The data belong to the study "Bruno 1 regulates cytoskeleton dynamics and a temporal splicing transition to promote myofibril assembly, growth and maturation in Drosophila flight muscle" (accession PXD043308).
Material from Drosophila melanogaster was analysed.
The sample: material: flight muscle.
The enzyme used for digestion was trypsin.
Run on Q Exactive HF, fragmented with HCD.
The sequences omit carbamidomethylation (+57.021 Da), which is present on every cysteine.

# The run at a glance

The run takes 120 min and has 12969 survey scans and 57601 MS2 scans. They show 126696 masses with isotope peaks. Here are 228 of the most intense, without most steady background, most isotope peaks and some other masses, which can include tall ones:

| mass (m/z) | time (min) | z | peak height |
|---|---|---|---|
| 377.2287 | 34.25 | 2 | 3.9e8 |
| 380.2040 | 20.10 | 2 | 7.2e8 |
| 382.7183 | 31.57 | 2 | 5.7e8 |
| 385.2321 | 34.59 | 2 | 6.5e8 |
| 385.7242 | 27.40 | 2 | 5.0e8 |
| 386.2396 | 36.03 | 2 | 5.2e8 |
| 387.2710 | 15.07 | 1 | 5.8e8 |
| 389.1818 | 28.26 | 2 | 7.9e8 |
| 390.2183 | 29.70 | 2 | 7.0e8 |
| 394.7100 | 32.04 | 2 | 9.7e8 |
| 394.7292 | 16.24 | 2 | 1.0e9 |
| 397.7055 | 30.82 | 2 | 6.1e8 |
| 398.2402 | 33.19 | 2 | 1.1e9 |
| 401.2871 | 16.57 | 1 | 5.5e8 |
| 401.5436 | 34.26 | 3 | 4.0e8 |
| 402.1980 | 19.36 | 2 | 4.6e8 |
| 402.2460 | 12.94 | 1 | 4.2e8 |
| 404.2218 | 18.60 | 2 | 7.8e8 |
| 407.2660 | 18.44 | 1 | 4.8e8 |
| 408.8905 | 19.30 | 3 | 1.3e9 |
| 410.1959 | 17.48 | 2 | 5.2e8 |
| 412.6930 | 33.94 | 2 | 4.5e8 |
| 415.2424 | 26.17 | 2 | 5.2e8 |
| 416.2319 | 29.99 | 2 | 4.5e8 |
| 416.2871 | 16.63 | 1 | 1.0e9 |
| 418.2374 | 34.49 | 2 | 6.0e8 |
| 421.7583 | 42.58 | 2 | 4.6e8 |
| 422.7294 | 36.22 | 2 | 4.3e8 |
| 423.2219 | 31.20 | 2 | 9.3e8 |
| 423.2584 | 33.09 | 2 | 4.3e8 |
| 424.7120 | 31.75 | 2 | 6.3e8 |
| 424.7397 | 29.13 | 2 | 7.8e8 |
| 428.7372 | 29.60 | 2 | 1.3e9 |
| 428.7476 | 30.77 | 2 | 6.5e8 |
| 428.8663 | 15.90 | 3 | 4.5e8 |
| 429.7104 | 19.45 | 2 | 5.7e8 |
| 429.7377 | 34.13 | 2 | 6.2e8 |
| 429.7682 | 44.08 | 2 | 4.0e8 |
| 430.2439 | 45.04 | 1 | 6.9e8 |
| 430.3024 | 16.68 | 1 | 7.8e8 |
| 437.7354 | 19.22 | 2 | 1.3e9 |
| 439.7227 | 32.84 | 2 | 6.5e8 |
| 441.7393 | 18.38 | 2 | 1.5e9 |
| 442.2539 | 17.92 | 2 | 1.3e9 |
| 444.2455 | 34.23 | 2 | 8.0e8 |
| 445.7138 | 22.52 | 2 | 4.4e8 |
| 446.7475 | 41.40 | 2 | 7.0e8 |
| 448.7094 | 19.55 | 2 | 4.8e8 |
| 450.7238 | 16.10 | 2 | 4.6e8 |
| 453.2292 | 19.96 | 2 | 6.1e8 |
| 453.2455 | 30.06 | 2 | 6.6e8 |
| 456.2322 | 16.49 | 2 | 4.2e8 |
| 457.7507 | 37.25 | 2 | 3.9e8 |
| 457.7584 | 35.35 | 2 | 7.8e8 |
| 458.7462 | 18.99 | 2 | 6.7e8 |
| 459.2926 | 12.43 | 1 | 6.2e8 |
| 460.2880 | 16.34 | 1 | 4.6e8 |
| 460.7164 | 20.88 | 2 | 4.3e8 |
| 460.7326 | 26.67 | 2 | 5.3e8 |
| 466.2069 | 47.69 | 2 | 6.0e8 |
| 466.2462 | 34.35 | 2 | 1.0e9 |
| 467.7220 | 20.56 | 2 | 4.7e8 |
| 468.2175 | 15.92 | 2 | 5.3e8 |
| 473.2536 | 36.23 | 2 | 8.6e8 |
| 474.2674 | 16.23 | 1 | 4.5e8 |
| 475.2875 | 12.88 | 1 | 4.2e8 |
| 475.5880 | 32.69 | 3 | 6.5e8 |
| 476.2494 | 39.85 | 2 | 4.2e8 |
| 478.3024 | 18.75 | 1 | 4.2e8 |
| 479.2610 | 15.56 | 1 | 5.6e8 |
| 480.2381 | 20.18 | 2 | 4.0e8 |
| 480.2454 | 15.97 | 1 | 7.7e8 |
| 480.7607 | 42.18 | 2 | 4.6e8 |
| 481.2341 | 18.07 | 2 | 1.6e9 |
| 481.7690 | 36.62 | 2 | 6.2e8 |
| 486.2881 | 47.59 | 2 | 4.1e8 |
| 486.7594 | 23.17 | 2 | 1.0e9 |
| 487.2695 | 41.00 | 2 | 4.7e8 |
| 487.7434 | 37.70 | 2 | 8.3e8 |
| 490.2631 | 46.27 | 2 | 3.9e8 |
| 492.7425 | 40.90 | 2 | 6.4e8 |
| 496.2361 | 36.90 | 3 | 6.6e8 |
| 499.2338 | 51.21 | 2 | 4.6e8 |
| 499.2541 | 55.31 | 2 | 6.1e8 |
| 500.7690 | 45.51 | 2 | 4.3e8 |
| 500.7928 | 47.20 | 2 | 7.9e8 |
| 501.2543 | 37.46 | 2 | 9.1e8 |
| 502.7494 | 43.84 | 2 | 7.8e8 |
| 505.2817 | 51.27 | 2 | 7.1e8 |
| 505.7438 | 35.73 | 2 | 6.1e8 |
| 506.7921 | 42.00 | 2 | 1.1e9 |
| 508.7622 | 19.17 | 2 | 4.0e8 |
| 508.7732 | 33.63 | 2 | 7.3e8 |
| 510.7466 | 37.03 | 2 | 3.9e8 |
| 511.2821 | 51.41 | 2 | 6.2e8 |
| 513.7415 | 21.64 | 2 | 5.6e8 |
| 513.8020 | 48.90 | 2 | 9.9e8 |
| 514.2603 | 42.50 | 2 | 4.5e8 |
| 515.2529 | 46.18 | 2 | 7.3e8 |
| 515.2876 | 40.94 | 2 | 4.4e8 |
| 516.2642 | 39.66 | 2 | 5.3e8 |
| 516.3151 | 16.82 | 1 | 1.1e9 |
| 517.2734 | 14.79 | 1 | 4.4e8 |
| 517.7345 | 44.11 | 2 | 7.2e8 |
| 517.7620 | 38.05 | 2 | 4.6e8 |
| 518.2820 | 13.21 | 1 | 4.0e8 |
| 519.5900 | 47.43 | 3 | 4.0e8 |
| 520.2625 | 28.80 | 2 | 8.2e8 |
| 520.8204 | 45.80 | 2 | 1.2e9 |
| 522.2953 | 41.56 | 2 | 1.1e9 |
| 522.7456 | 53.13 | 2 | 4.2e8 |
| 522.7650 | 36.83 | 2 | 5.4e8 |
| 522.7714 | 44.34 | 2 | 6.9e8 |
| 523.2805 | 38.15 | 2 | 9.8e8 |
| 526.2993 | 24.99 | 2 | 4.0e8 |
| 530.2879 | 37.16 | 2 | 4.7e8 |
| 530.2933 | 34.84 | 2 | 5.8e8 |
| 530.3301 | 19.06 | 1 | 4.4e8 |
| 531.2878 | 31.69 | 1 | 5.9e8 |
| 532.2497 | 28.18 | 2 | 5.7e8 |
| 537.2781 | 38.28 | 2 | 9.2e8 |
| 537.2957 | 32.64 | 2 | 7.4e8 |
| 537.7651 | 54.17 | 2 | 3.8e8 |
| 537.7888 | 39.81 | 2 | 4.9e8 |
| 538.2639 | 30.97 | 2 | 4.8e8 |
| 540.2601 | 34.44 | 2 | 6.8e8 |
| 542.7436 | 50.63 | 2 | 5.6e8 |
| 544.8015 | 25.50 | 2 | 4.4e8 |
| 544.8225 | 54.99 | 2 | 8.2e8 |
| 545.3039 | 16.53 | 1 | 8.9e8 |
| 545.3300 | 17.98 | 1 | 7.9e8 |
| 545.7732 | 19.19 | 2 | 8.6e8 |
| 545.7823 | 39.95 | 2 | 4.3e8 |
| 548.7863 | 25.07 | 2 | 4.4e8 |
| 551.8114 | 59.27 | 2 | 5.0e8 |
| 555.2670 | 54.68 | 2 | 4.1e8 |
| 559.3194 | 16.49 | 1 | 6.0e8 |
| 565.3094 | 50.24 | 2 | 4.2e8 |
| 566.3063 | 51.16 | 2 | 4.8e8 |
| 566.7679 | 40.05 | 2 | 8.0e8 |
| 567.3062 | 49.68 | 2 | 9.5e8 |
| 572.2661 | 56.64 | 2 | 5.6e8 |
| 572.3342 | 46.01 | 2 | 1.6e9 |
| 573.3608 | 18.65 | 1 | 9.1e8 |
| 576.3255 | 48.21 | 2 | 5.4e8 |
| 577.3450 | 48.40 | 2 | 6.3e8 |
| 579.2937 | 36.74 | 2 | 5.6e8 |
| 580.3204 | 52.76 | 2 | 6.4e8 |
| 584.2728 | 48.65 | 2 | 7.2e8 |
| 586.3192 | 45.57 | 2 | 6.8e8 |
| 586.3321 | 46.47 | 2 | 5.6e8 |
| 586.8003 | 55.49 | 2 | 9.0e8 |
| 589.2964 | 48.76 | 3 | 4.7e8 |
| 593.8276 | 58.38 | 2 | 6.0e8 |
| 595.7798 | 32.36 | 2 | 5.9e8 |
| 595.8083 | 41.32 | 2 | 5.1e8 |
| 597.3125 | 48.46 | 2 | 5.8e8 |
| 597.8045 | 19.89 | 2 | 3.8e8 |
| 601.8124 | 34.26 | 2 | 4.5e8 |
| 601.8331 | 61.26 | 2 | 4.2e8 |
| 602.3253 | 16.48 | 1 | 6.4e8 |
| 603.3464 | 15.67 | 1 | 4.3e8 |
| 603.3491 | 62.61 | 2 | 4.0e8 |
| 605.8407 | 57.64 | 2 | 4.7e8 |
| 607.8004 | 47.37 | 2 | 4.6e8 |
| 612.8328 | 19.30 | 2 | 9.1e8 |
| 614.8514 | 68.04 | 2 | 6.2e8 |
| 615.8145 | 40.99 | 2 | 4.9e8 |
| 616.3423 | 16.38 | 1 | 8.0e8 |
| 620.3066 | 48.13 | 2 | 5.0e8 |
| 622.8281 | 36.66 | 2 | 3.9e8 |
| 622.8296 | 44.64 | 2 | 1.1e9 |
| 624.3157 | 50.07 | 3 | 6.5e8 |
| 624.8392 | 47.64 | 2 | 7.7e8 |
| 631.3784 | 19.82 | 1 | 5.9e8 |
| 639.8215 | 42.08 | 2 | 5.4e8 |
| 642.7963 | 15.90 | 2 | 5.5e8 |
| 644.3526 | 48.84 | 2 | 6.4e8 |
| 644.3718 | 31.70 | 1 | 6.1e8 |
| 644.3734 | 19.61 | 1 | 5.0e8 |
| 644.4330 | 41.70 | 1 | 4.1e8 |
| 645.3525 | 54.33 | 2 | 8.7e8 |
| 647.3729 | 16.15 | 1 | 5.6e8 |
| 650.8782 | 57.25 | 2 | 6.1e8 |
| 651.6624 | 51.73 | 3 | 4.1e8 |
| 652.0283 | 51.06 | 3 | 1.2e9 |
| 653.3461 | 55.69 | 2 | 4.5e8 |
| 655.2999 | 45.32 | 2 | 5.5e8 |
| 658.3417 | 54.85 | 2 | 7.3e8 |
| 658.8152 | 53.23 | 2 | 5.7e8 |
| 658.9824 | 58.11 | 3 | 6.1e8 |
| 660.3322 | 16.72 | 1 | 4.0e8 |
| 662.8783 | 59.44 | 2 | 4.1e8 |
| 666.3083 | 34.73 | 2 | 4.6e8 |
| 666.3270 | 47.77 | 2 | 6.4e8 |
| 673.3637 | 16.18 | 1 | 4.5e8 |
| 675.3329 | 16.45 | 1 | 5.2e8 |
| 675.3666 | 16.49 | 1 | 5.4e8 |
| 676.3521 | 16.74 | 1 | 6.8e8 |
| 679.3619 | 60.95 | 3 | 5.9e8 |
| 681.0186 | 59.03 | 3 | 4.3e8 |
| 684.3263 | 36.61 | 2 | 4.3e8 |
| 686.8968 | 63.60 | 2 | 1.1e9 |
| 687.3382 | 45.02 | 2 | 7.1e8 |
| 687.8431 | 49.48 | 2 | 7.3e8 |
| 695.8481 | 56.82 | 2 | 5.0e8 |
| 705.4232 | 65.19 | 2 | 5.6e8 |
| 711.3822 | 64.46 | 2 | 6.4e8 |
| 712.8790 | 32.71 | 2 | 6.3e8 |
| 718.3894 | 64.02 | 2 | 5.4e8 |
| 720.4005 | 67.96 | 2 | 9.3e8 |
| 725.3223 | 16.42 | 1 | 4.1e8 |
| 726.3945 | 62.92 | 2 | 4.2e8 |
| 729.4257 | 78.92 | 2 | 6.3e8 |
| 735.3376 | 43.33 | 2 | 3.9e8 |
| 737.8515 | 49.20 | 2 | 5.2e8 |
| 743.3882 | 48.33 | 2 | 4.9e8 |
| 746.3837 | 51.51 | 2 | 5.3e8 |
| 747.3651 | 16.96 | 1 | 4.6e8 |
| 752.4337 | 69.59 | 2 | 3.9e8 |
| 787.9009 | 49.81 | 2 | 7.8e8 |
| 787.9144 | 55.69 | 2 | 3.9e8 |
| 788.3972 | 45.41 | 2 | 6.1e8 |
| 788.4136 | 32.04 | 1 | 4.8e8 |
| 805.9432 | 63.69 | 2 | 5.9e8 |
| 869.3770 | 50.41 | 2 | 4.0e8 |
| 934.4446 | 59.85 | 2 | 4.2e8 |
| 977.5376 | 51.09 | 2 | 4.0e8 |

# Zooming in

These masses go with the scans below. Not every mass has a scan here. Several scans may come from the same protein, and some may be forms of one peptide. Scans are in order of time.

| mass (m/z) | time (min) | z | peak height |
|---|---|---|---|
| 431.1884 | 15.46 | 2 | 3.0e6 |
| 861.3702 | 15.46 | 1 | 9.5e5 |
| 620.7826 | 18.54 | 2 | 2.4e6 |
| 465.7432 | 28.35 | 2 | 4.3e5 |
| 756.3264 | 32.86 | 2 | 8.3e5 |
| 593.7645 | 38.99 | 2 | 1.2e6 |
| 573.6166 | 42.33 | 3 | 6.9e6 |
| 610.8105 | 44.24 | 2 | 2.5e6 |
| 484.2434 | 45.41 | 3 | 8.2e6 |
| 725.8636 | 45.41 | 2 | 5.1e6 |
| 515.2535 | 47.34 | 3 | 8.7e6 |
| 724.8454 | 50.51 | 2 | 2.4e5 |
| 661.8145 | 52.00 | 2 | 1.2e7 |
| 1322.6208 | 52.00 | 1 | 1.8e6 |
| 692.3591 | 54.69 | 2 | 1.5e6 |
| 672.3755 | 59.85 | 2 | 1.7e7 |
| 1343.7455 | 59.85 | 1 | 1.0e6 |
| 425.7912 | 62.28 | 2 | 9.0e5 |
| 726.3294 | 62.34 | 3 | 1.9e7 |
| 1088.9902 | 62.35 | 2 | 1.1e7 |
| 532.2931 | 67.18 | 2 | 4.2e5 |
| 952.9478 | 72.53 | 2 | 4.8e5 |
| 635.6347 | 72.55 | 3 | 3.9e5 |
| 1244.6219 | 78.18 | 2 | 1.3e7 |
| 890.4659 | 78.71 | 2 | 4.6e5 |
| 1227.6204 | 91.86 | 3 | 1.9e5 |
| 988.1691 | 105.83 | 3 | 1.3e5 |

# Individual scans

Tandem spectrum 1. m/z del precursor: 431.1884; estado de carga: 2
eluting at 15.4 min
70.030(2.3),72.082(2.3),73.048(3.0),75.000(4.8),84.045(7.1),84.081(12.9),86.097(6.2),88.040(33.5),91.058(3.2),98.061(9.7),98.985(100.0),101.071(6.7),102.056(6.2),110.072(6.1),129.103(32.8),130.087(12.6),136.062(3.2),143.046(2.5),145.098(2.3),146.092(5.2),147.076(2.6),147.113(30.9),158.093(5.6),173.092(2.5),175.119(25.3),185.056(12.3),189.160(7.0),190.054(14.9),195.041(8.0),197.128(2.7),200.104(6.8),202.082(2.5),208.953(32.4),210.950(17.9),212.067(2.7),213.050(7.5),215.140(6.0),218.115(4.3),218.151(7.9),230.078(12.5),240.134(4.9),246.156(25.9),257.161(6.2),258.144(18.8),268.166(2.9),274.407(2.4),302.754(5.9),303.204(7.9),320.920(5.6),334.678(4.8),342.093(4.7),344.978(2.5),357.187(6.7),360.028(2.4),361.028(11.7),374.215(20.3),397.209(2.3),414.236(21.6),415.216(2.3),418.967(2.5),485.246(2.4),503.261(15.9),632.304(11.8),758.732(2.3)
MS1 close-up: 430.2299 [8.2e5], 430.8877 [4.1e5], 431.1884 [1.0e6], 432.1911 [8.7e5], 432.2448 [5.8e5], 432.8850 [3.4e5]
Leading candidate: DNEEQAR [near certain, 99%]
Annotation: 175.119 is y1 +R, 246.156 is y2 +A, 374.215 is y3 +Q, 503.261 is y4 +E, 632.304 is y5 +E, 230.078 is b2 +DN, 158.093 is y1-NH3, 357.187 is y3-NH3, 485.246 is y4-H2O, 212.067 is b2-H2O, 213.050 is b2-NH3, 342.093 is b3-NH3, 88.040 is a1, 202.082 is a2, 84.045 is immonium E-H2O, 101.071 is immonium Q, 102.056 is immonium E

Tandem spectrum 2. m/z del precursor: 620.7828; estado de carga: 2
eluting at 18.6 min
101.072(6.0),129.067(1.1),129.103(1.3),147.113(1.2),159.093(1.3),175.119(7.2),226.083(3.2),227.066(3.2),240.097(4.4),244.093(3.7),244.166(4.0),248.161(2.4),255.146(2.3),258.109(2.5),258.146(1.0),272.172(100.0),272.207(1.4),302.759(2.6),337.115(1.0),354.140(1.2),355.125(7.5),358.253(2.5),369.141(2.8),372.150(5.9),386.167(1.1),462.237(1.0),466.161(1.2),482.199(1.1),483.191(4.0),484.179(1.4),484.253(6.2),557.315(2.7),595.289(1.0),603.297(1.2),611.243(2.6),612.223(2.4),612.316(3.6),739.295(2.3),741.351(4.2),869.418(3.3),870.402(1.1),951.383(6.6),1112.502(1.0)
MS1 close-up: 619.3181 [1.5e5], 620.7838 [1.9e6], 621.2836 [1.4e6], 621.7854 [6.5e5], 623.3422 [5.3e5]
Leading candidate: QDQQEQPDPR [near certain, 99%]
Annotation: 175.119 is y1 +R, 272.172 is y2 +P, 484.253 is y4 +PD, 612.316 is y5 +Q, 741.351 is y6 +E, 869.418 is y7 +Q, 1112.502 is y9 +DQ, 244.093 is b2 +QD, 372.150 is b3 +Q, 255.146 is y2-NH3, 595.289 is y5-NH3, 226.083 is b2-H2O, 227.066 is b2-NH3, 354.140 is b3-H2O, 355.125 is b3-NH3, 482.199 is b4-H2O, 483.191 is b4-NH3, 611.243 is b5-H2O, 612.223 is b5-NH3, 739.295 is b6-H2O, 951.383 is b8-H2O, 101.072 is a1, 240.097 is internal QE-H2O, 258.109 is internal QE, 386.167 is internal QQE

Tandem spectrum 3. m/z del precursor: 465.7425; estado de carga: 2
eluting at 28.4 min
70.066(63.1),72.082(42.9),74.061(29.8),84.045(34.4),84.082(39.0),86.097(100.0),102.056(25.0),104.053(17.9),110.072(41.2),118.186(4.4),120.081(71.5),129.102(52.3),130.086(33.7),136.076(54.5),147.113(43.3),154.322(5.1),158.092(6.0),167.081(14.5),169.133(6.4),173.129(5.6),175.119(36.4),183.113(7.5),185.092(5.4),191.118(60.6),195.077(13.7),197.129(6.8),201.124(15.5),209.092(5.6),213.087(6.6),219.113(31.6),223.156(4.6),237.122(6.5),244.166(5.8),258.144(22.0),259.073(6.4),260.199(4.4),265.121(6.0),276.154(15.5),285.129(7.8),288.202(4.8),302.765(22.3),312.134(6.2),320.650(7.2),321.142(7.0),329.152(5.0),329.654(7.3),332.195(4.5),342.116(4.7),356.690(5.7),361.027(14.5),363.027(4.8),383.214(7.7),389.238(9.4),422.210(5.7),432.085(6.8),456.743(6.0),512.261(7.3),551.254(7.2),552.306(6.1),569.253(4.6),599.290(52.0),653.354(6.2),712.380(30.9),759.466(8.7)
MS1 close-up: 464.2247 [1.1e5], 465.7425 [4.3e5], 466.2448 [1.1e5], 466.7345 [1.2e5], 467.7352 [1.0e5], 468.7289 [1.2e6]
Leading candidate: AFISEAHR [near certain, 99%]
Annotation: 175.119 is y1 +R, 383.214 is y3 +AH, 512.261 is y4 +E, 599.290 is y5 +S, 712.380 is y6 +I, 356.690 is y6^2+, 219.113 is b2 +AF, 332.195 is b3 +I, 158.092 is y1-NH3, 191.118 is a2, 456.743 is precursor-H2O^2+, 84.045 is immonium E-H2O, 86.097 is immonium L/I, 102.056 is immonium E, 110.072 is immonium H, 120.081 is immonium F

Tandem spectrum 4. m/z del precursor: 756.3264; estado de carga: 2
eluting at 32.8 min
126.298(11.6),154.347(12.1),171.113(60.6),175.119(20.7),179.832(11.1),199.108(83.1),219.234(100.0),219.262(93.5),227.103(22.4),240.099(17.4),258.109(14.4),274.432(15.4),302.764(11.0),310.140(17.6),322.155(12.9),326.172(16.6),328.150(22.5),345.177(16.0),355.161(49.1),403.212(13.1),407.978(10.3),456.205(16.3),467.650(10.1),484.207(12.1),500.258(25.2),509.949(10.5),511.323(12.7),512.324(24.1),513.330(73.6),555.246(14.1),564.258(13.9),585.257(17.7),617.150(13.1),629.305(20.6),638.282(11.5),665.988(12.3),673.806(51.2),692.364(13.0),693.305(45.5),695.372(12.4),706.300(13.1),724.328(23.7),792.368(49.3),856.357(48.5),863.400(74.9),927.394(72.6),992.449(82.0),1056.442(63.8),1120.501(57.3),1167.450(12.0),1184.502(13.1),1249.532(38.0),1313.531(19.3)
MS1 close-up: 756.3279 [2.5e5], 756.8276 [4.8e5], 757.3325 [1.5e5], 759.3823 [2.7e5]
Leading candidate: TPEQEAYENQM(ox)R [near certain, 99%]
Annotation: 175.119 is y1 +R, 322.155 is y2 +M(ox), 564.258 is y4 +NQ, 693.305 is y5 +E, 856.357 is y6 +Y, 927.394 is y7 +A, 1056.442 is y8 +E, 1184.502 is y9 +Q, 1313.531 is y10 +E, 199.108 is b2 +TP, 328.150 is b3 +E, 456.205 is b4 +Q, 585.257 is b5 +E, 500.258 is y4-CH4SO, 792.368 is y6-CH4SO, 863.400 is y7-CH4SO, 992.449 is y8-CH4SO, 1120.501 is y9-CH4SO, 1167.450 is y9-NH3, 310.140 is b3-H2O, 638.282 is b6-H2O, 171.113 is a2, 724.328 is precursor-CH4SO^2+, 355.161 is internal PEQ, 484.207 is internal PEQE

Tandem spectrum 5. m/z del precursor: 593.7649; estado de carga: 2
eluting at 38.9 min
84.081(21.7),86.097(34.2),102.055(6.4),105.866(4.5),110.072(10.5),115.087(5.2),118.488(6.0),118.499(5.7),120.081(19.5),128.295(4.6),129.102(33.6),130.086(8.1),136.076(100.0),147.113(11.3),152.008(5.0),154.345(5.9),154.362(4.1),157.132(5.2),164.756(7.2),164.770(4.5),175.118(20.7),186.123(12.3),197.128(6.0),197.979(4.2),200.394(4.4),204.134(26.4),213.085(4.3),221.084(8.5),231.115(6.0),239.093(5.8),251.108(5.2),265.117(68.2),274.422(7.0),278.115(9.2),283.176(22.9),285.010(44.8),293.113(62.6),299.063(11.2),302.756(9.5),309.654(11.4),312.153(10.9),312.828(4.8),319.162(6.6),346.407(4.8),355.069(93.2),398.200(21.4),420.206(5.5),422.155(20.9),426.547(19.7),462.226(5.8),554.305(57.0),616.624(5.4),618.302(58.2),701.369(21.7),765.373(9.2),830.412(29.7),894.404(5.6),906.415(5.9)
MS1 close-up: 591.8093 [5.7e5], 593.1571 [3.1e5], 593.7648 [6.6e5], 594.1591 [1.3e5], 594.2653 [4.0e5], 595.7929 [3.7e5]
Leading candidate: YEEFPQAM(ox)R [very likely, 95%]
Annotation: 175.118 is y1 +R, 618.302 is y5, 309.654 is y5^2+, 765.373 is y6 +F, 894.404 is y7 +E, 293.113 is b2 +YE, 422.155 is b3 +E, 554.305 is y5-CH4SO, 701.369 is y6-CH4SO, 830.412 is y7-CH4SO, 265.117 is a2, 102.055 is immonium E, 120.081 is immonium F, 136.076 is immonium Y

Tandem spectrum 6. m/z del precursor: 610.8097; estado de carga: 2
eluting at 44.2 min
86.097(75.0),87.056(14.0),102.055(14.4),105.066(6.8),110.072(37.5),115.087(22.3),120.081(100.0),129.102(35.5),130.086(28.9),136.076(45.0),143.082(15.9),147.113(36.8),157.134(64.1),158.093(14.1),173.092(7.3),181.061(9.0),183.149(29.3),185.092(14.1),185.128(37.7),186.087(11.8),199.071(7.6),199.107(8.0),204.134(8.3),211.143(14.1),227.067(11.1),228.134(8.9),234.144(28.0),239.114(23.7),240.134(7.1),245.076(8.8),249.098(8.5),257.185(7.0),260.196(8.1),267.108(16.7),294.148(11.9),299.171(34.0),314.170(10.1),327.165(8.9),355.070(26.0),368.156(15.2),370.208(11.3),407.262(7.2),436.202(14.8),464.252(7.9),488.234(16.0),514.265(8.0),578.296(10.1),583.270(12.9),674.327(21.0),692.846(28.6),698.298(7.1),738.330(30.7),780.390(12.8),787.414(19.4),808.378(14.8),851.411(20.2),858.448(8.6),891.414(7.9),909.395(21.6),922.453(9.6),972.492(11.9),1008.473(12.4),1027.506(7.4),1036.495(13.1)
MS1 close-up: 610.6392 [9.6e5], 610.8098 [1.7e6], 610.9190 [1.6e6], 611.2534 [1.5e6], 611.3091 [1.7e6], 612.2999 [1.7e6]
Leading candidate: ALNALCNGLM(ox)K [near certain, 99%]
Annotation: 147.113 is y1 +K, 294.148 is y2 +M(ox), 464.252 is y4 +GL, 578.296 is y5 +N, 738.330 is y6 +C, 851.411 is y7 +L, 922.453 is y8 +A, 1036.495 is y9 +N, 185.128 is b2 +AL, 299.171 is b3 +N, 370.208 is b4 +A, 129.102 is y1-H2O, 130.086 is y1-NH3, 674.327 is y6-CH4SO, 787.414 is y7-CH4SO, 858.448 is y8-CH4SO, 972.492 is y9-CH4SO, 157.134 is a2, 86.097 is immonium L/I, 87.056 is immonium N
Further peaks fit a co-eluting peptide: EDFYTHEPNDFSDSK (3+), giving 234.144 is y2, 245.076 is b2, 436.202 is y4, 583.270 is y5, 698.298 is y6, 909.395 is y8

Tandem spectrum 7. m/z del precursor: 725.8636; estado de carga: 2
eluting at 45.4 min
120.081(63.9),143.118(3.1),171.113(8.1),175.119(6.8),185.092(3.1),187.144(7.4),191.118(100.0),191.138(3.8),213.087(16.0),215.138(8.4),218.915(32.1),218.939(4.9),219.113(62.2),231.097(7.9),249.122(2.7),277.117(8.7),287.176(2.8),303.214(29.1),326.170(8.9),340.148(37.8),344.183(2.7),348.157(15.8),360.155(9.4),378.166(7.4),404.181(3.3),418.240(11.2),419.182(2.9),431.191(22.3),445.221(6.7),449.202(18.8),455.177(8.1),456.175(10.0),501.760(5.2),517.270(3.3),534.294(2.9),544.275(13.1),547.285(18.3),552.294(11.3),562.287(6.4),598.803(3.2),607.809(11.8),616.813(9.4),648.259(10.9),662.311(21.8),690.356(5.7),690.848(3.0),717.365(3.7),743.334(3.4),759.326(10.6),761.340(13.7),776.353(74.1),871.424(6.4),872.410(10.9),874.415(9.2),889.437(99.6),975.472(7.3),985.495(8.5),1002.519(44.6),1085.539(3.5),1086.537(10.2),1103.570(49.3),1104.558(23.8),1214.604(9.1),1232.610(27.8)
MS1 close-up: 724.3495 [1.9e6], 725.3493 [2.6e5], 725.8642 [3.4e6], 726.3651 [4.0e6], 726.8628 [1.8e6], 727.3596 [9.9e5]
Leading candidate: AFETLLNDEDRK [near certain, 99%]
Annotation: 303.214 is y2 +RK, 418.240 is y3 +D, 547.285 is y4 +E, 662.311 is y5 +D, 776.353 is y6 +N, 889.437 is y7 +L, 445.221 is y7^2+, 1002.519 is y8 +L, 501.760 is y8^2+, 1103.570 is y9 +T, 552.294 is y9^2+, 1232.610 is y10 +E, 616.813 is y10^2+, 219.113 is b2 +AF, 348.157 is b3 +E, 449.202 is b4 +T, 562.287 is b5 +L, 759.326 is y6-NH3, 871.424 is y7-H2O, 872.410 is y7-NH3, 985.495 is y8-NH3, 1086.537 is y9-NH3, 1214.604 is y10-H2O, 607.809 is y10-H2O^2+, 431.191 is b4-H2O, 544.275 is b5-H2O, 191.118 is a2, 534.294 is a5, 187.144 is internal TL-CO, 213.087 is internal ET-H2O, 215.138 is internal TL, 231.097 is internal ET, 249.122 is internal FE-CO, 277.117 is internal FE, 326.170 is internal ETL-H2O, 344.183 is internal ETL, 360.155 is internal FET-H2O, 378.166 is internal FET, 120.081 is immonium F

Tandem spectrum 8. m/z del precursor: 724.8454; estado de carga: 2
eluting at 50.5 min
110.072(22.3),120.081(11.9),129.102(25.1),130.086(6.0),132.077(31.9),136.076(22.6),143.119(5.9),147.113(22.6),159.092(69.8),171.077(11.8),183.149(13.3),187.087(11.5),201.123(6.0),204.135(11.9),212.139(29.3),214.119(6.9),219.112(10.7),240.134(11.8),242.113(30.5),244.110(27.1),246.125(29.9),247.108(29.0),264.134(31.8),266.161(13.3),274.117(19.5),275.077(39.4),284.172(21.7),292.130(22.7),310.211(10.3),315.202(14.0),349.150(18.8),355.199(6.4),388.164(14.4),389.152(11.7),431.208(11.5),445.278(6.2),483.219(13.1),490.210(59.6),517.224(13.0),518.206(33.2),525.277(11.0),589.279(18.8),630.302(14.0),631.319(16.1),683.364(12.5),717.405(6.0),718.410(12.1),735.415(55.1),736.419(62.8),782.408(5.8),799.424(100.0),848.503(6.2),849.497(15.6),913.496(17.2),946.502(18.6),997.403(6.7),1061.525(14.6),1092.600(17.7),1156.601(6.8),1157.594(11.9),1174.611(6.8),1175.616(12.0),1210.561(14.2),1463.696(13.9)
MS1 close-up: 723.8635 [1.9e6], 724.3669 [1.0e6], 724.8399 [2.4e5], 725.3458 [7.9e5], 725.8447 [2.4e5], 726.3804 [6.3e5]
Leading candidate: NCLDFPAGEQIGK [near certain, 99%]
Annotation: 147.113 is y1 +K, 204.135 is y2 +G, 445.278 is y4 +QI, 799.424 is y8, 946.502 is y9 +F, 1061.525 is y10 +D, 1174.611 is y11 +L, 275.077 is b2 +NC, 388.164 is b3 +L, 129.102 is y1-H2O, 130.086 is y1-NH3, 782.408 is y8-NH3, 1156.601 is y11-H2O, 1157.594 is y11-NH3, 483.219 is internal PAGEQ, 120.081 is immonium F

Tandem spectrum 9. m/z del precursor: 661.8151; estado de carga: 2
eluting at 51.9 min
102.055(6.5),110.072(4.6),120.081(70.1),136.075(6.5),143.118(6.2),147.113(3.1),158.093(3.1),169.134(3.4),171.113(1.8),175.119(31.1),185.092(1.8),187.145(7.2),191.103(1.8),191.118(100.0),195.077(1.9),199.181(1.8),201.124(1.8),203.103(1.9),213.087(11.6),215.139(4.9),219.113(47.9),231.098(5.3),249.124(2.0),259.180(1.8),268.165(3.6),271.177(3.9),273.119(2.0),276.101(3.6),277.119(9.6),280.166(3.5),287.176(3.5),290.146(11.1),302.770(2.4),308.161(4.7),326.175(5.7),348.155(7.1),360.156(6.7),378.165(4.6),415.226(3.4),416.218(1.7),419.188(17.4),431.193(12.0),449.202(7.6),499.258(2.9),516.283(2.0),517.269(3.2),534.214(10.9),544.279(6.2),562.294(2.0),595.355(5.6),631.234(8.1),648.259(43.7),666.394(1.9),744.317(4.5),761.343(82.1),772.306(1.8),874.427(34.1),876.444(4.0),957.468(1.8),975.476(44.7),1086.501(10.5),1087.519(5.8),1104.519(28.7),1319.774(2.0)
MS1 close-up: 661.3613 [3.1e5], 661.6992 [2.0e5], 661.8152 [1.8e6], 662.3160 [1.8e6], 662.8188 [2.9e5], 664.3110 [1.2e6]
Relative to scan 7, this peptide measures about 128.10 Da lighter. The peaks in common include that scan's b2, b3 and b4. Moved by the same mass: that scan's y2 to 175.119 (y1 here), y3 to 290.146 (y2 here), y4 to 419.188 (y3 here), y5 to 534.214 (y4 here), y6 to 648.259 (y5 here).
Leading candidate: AFETLLNDEDR [near certain, 99%]
Annotation: 175.119 is y1 +R, 290.146 is y2 +D, 419.188 is y3 +E, 534.214 is y4 +D, 648.259 is y5 +N, 761.343 is y6 +L, 874.427 is y7 +L, 975.476 is y8 +T, 1104.519 is y9 +E, 219.113 is b2 +AF, 348.155 is b3 +E, 449.202 is b4 +T, 158.093 is y1-NH3, 273.119 is y2-NH3, 631.234 is y5-NH3, 744.317 is y6-NH3, 957.468 is y8-H2O, 1086.501 is y9-H2O, 431.193 is b4-H2O, 544.279 is b5-H2O, 191.118 is a2, 187.145 is internal TL-CO, 203.103 is internal ET-CO, 213.087 is internal ET-H2O, 215.139 is internal TL, 231.098 is internal ET, 249.124 is internal FE-CO, 277.119 is internal FE, 360.156 is internal FET-H2O, 378.165 is internal FET, 102.055 is immonium E, 120.081 is immonium F

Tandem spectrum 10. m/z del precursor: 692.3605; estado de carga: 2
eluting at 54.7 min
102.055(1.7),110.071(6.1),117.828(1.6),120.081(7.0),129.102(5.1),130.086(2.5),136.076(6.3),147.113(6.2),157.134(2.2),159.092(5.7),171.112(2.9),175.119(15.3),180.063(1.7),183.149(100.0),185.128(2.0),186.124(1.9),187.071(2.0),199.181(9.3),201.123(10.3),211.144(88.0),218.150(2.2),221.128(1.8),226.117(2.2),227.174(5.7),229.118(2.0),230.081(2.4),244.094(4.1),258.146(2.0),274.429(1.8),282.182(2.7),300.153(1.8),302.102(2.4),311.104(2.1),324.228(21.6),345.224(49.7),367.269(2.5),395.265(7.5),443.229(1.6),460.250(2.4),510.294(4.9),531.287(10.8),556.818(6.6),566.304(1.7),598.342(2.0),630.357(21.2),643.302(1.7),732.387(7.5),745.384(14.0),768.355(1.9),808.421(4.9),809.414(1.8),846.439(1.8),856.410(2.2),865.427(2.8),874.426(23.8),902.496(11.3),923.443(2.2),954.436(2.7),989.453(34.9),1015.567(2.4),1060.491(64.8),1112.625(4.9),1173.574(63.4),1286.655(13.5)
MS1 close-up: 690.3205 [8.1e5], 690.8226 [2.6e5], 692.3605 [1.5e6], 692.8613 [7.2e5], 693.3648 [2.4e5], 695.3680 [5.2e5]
Leading candidate: PLLADEDVADGLR [near certain, 99%]
Annotation: 175.119 is y1 +R, 345.224 is y3 +GL, 460.250 is y4 +D, 531.287 is y5 +A, 630.357 is y6 +V, 745.384 is y7 +D, 874.426 is y8 +E, 989.453 is y9 +D, 1060.491 is y10 +A, 1173.574 is y11 +L, 1286.655 is y12 +L, 211.144 is b2 +PL, 324.228 is b3 +L, 395.265 is b4 +A, 510.294 is b5 +D, 443.229 is y4-NH3, 856.410 is y8-H2O, 183.149 is a2, 367.269 is a4, 157.134 is internal LA-CO, 171.112 is internal VA, 185.128 is internal LA, 187.071 is internal AD, 199.181 is internal LL-CO, 227.174 is internal LL, 244.094 is internal ADG, 300.153 is internal LAD, 102.055 is immonium E

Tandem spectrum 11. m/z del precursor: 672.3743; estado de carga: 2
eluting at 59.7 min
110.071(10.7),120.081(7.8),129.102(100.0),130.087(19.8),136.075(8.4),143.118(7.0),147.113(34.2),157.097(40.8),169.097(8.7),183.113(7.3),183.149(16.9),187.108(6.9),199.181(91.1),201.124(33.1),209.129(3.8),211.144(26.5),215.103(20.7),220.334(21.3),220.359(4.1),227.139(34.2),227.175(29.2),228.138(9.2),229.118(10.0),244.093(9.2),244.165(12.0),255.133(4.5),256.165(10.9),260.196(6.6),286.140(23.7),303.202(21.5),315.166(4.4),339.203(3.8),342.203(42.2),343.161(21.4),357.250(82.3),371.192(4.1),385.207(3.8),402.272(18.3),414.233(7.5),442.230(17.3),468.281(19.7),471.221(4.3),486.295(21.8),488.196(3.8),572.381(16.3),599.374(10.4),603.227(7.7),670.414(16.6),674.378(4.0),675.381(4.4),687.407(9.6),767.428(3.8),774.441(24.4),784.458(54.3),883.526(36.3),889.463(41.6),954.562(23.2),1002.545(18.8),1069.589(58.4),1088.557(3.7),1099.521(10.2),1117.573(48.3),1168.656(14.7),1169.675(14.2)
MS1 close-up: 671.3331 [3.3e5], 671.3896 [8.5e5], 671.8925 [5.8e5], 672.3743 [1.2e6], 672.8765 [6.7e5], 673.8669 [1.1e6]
Leading candidate: LLDIDSDGIVGVK [near certain, 99%]
Annotation: 147.113 is y1 +K, 303.202 is y3 +GV, 402.272 is y4 +V, 572.381 is y6 +GI, 687.407 is y7 +D, 774.441 is y8 +S, 889.463 is y9 +D, 1002.545 is y10 +I, 1117.573 is y11 +D, 227.175 is b2 +LL, 342.203 is b3 +D, 129.102 is y1-H2O, 130.087 is y1-NH3, 199.181 is a2, 256.165 is internal VGV, 286.140 is internal DGI, 385.207 is internal DGIV

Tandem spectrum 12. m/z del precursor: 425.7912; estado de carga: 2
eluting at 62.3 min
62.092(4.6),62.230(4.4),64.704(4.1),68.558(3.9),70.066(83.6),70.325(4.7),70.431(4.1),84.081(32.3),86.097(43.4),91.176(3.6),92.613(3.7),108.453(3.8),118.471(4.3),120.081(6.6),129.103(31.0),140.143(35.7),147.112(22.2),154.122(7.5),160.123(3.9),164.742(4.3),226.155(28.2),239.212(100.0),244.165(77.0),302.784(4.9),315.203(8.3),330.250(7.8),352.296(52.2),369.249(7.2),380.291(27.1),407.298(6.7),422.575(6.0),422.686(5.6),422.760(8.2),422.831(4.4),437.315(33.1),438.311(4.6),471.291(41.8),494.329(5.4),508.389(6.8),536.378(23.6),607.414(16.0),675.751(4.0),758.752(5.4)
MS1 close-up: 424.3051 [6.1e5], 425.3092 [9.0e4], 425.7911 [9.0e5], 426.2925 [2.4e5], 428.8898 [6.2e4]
Leading candidate: no confident match

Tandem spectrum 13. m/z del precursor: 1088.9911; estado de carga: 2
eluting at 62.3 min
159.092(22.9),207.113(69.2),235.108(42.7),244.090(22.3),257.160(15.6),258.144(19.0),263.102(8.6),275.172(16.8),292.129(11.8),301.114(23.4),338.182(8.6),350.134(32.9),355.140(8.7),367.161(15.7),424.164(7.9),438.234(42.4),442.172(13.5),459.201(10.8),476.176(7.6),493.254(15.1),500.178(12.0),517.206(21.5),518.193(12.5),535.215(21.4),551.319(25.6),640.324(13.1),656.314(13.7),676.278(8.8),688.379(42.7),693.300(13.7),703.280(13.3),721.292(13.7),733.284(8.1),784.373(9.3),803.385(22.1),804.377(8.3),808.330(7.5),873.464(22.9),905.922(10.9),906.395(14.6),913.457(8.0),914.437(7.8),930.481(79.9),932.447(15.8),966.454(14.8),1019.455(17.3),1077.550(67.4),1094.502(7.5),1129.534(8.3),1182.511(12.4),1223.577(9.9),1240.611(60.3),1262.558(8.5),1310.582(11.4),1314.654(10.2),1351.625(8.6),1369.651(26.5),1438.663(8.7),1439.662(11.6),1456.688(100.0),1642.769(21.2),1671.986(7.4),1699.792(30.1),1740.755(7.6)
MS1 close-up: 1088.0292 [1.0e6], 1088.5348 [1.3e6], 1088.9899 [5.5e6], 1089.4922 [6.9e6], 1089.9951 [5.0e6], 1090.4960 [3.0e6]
Leading candidate: SFDQGWSEYFGGQHLYQK [near certain, 99%]
Annotation: 275.172 is y2 +QK, 438.234 is y3 +Y, 551.319 is y4 +L, 688.379 is y5 +H, 873.464 is y7 +GQ, 930.481 is y8 +G, 1077.550 is y9 +F, 1240.611 is y10 +Y, 1369.651 is y11 +E, 1456.688 is y12 +S, 1642.769 is y13 +W, 1699.792 is y14 +G, 914.437 is y15^2+ +Q, 235.108 is b2 +SF, 350.134 is b3 +D, 535.215 is b5 +QG, 721.292 is b6 +W, 808.330 is b7 +S, 257.160 is y2-H2O, 258.144 is y2-NH3, 913.457 is y8-NH3, 1223.577 is y10-NH3, 1438.663 is y12-H2O, 1439.662 is y12-NH3, 905.922 is y15-NH3^2+, 517.206 is b5-H2O, 518.193 is b5-NH3, 703.280 is b6-H2O, 207.113 is a2, 693.300 is a6, 263.102 is internal FD, 292.129 is internal YQ, 301.114 is internal DQG, 459.201 is internal QGWS, 159.092 is immonium W

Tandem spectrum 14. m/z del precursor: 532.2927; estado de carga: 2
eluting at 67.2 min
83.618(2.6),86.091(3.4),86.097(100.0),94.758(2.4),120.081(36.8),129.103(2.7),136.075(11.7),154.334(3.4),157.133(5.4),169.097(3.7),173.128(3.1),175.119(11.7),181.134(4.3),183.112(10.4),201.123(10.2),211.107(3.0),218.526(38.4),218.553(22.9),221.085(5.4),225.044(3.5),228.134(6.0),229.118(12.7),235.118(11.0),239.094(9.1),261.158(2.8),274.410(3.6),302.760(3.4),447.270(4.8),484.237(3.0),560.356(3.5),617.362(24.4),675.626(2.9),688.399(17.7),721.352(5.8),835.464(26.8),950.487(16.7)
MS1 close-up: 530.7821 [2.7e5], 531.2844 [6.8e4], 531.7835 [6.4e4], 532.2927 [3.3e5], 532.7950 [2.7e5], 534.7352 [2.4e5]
Leading candidate: IDFASLLER [near certain, 99%]
Annotation: 175.119 is y1 +R, 617.362 is y5, 688.399 is y6 +A, 835.464 is y7 +F, 950.487 is y8 +D, 229.118 is b2 +ID, 211.107 is b2-H2O, 201.123 is a2, 86.097 is immonium L/I, 120.081 is immonium F

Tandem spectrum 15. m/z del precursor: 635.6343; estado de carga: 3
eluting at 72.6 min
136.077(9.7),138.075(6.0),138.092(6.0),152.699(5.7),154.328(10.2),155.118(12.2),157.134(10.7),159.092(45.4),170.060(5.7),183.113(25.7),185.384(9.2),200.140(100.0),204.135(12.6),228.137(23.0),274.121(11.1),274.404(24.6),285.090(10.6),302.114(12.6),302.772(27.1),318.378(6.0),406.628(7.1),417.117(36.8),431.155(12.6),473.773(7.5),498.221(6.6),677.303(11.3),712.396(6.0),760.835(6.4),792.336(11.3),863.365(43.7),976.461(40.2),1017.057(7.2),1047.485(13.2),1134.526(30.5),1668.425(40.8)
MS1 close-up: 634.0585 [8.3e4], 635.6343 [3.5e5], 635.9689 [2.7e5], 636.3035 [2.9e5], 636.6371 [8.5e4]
Leading candidate: NLWDEISAIADDDKDGK [near certain, 99%]
Annotation: 204.135 is y2 +GK, 677.303 is y6, 792.336 is y7 +D, 863.365 is y8 +A, 976.461 is y9 +I, 1047.485 is y10 +A, 1134.526 is y11 +S, 228.137 is b2 +NL, 200.140 is a2, 302.114 is internal WD, 431.155 is internal WDE, 159.092 is immonium W

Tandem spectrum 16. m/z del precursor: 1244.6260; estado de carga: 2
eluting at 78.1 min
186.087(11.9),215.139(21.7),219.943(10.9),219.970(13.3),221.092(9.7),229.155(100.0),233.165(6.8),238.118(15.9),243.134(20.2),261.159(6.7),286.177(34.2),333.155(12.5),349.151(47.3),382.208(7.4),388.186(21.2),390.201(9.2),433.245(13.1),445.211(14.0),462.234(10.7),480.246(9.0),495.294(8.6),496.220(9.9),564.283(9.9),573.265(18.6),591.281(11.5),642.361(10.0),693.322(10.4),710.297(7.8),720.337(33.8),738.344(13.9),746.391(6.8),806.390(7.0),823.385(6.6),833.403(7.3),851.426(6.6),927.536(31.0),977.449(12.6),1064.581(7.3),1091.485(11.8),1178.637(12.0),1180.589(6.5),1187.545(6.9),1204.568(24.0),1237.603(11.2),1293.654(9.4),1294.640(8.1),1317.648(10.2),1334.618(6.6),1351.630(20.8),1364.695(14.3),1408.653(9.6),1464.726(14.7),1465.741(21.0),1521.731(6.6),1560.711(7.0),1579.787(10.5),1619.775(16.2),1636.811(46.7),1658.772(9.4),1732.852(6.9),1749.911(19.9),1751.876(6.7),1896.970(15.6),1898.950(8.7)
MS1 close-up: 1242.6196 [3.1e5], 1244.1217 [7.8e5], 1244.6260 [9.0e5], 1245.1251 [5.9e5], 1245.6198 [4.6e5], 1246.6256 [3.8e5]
Leading candidate: ELYGQFLGNTADNHPAVNLFGPL picked at isotope +1 [near certain, 99%]
Annotation: 229.155 is y2 +PL, 286.177 is y3 +G, 433.245 is y4 +F, 927.536 is y9, 1064.581 is y10 +H, 1178.637 is y11 +N, 1293.654 is y12 +D, 1364.695 is y13 +A, 1465.741 is y14 +T, 1579.787 is y15 +N, 1636.811 is y16 +G, 1749.911 is y17 +L, 1896.970 is y18 +F, 243.134 is b2 +EL, 591.281 is b5 +YGQ, 738.344 is b6 +F, 851.426 is b7 +L, 1560.711 is b14, 1619.775 is y16-NH3, 1732.852 is y17-NH3, 388.186 is b3-H2O, 445.211 is b4-H2O, 573.265 is b5-H2O, 720.337 is b6-H2O, 215.139 is a2, 186.087 is internal GQ, 221.092 is internal YG, 233.165 is internal FL-CO, 261.159 is internal FL, 333.155 is internal GQF, 349.151 is internal YGQ, 382.208 is internal PAVN, 462.234 is internal LYGQ, 495.294 is internal PAVNL, 496.220 is internal YGQF, 642.361 is internal PAVNLF

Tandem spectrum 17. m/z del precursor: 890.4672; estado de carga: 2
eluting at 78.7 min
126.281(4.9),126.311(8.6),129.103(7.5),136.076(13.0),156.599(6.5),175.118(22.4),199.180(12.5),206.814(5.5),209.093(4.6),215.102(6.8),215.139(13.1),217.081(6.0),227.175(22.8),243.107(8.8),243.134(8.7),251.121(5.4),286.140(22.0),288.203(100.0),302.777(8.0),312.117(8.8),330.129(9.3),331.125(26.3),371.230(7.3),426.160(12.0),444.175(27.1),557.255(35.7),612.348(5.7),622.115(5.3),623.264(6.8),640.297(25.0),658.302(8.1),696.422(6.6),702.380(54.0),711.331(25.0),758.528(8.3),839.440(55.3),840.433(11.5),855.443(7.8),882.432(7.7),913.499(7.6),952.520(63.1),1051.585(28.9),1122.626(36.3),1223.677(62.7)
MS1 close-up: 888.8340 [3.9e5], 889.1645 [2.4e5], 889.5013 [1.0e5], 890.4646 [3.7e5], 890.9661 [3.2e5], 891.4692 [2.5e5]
Leading candidate: (ac)-ATDNLTAVLHGIEDLR [near certain, 99%]
Annotation: 175.118 is y1 +R, 288.203 is y2 +L, 702.380 is y6, 839.440 is y7 +H, 952.520 is y8 +L, 1051.585 is y9 +V, 1122.626 is y10 +A, 1223.677 is y11 +T, 612.348 is y11^2+, 215.102 is b2 +(ac)-AT, 330.129 is b3 +D, 444.175 is b4 +N, 557.255 is b5 +L, 658.302 is b6 +T, 312.117 is b3-H2O, 426.160 is b4-H2O, 640.297 is b6-H2O, 711.331 is b7-H2O, 215.139 is internal LT, 217.081 is internal TD, 243.134 is internal IE, 331.125 is internal TDN

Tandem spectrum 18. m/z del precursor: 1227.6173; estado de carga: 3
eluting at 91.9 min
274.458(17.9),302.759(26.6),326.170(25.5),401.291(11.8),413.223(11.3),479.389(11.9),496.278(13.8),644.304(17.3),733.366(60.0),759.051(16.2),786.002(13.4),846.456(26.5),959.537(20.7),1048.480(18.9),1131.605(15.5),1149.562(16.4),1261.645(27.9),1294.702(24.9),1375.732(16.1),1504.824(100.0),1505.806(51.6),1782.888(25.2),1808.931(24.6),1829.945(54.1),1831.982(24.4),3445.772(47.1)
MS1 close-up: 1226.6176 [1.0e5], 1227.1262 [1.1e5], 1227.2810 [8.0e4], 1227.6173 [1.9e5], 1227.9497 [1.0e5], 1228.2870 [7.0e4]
Leading candidate: QFAGDTPLLLCGDFNAEPVEPIYATILGCDLLR picked at isotope +2 [toss-up, 55%]
Annotation: 401.291 is y3 +LLR, 733.366 is y6 +GCD, 846.456 is y7 +L, 959.537 is y8 +I, 1131.605 is y10 +AT, 1294.702 is y11 +Y, 1504.824 is y13 +PI, 326.170 is internal EPV

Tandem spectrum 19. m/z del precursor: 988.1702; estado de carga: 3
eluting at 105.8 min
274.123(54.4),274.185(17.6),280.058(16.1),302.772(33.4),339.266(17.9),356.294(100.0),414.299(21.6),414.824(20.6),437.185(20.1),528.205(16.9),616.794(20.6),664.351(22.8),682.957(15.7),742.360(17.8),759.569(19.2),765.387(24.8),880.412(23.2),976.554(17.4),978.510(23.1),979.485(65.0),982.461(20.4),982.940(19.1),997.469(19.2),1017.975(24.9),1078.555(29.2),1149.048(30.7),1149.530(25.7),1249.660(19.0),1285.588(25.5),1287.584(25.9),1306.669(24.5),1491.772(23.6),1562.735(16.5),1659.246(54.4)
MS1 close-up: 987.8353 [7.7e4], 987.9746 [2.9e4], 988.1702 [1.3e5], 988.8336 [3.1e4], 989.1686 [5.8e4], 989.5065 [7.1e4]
Leading candidate: no confident match

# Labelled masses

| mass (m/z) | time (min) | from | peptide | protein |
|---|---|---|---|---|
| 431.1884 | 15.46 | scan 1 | DNEEQAR | Zasp52 |
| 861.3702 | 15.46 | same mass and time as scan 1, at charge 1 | DNEEQAR | Zasp52 |
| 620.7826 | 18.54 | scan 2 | QDQQEQPDPR | Zasp52 |
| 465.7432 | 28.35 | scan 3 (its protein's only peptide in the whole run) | AFISEAHR | LD34157p (Q9VCK6) (rests on one peptide) |
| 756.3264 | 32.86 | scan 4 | TPEQEAYENQM(ox)R | Gyg |
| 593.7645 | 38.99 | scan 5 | YEEFPQAM(ox)R | Scp1 |
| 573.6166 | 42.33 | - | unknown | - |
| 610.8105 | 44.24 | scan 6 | ALNALCNGLM(ox)K | Echs1 |
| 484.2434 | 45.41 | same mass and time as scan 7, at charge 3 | AFETLLNDEDRK | Scp1 |
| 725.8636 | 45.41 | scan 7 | AFETLLNDEDRK | Scp1 |
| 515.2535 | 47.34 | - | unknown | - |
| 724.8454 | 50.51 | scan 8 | NCLDFPAGEQIGK | cu |
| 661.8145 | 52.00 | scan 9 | AFETLLNDEDR | Scp1 |
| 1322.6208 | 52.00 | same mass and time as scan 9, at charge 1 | AFETLLNDEDR | Scp1 |
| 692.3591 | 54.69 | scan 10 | PLLADEDVADGLR | cu |
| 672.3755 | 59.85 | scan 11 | LLDIDSDGIVGVK | Scp1 |
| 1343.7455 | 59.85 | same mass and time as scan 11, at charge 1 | LLDIDSDGIVGVK | Scp1 |
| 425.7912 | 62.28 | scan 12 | unknown | - |
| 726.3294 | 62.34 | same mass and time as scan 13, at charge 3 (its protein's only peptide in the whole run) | SFDQGWSEYFGGQHLYQK | mt:ND5 (rests on one peptide) |
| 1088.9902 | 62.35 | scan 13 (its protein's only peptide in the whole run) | SFDQGWSEYFGGQHLYQK | mt:ND5 (rests on one peptide) |
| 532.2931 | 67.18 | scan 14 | IDFASLLER | koi |
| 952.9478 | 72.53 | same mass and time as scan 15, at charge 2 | NLWDEISAIADDDKDGK | Scp1 |
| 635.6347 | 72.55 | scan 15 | NLWDEISAIADDDKDGK | Scp1 |
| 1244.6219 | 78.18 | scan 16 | ELYGQFLGNTADNHPAVNLFGPL picked at isotope +1 | Scp1 |
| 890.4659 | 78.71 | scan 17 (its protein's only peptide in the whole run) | (ac)-ATDNLTAVLHGIEDLR | Sord2 (rests on one peptide) |
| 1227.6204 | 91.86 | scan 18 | QFAGDTPLLLCGDFNAEPVEPIYATILGCDLLR picked at isotope +2 (uncertain) | cu, if the peptide is right |
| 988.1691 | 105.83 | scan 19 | unknown | - |

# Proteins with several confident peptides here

- Scans 1 and 2: 2 peptides of Z band alternatively spliced PDZ-motif protein 52, isoform V (Zasp52, G3JX32). These scans cover residues 279-295 of its 955 residues.
- Scans 5, 7, 9, 11, 15 and 16: 6 peptides of GH15296p (Scp1, Q8MSI2). These scans cover residues 60-76, 95-103, 112-124, 145-156 and 167-189 of its 189 residues.
- Scans 8 and 10: 2 peptides of Nocturnin (cu, A8JQX3). These scans cover residues 279-291 and 576-588 of its 642 residues. Scan 18 may belong here too.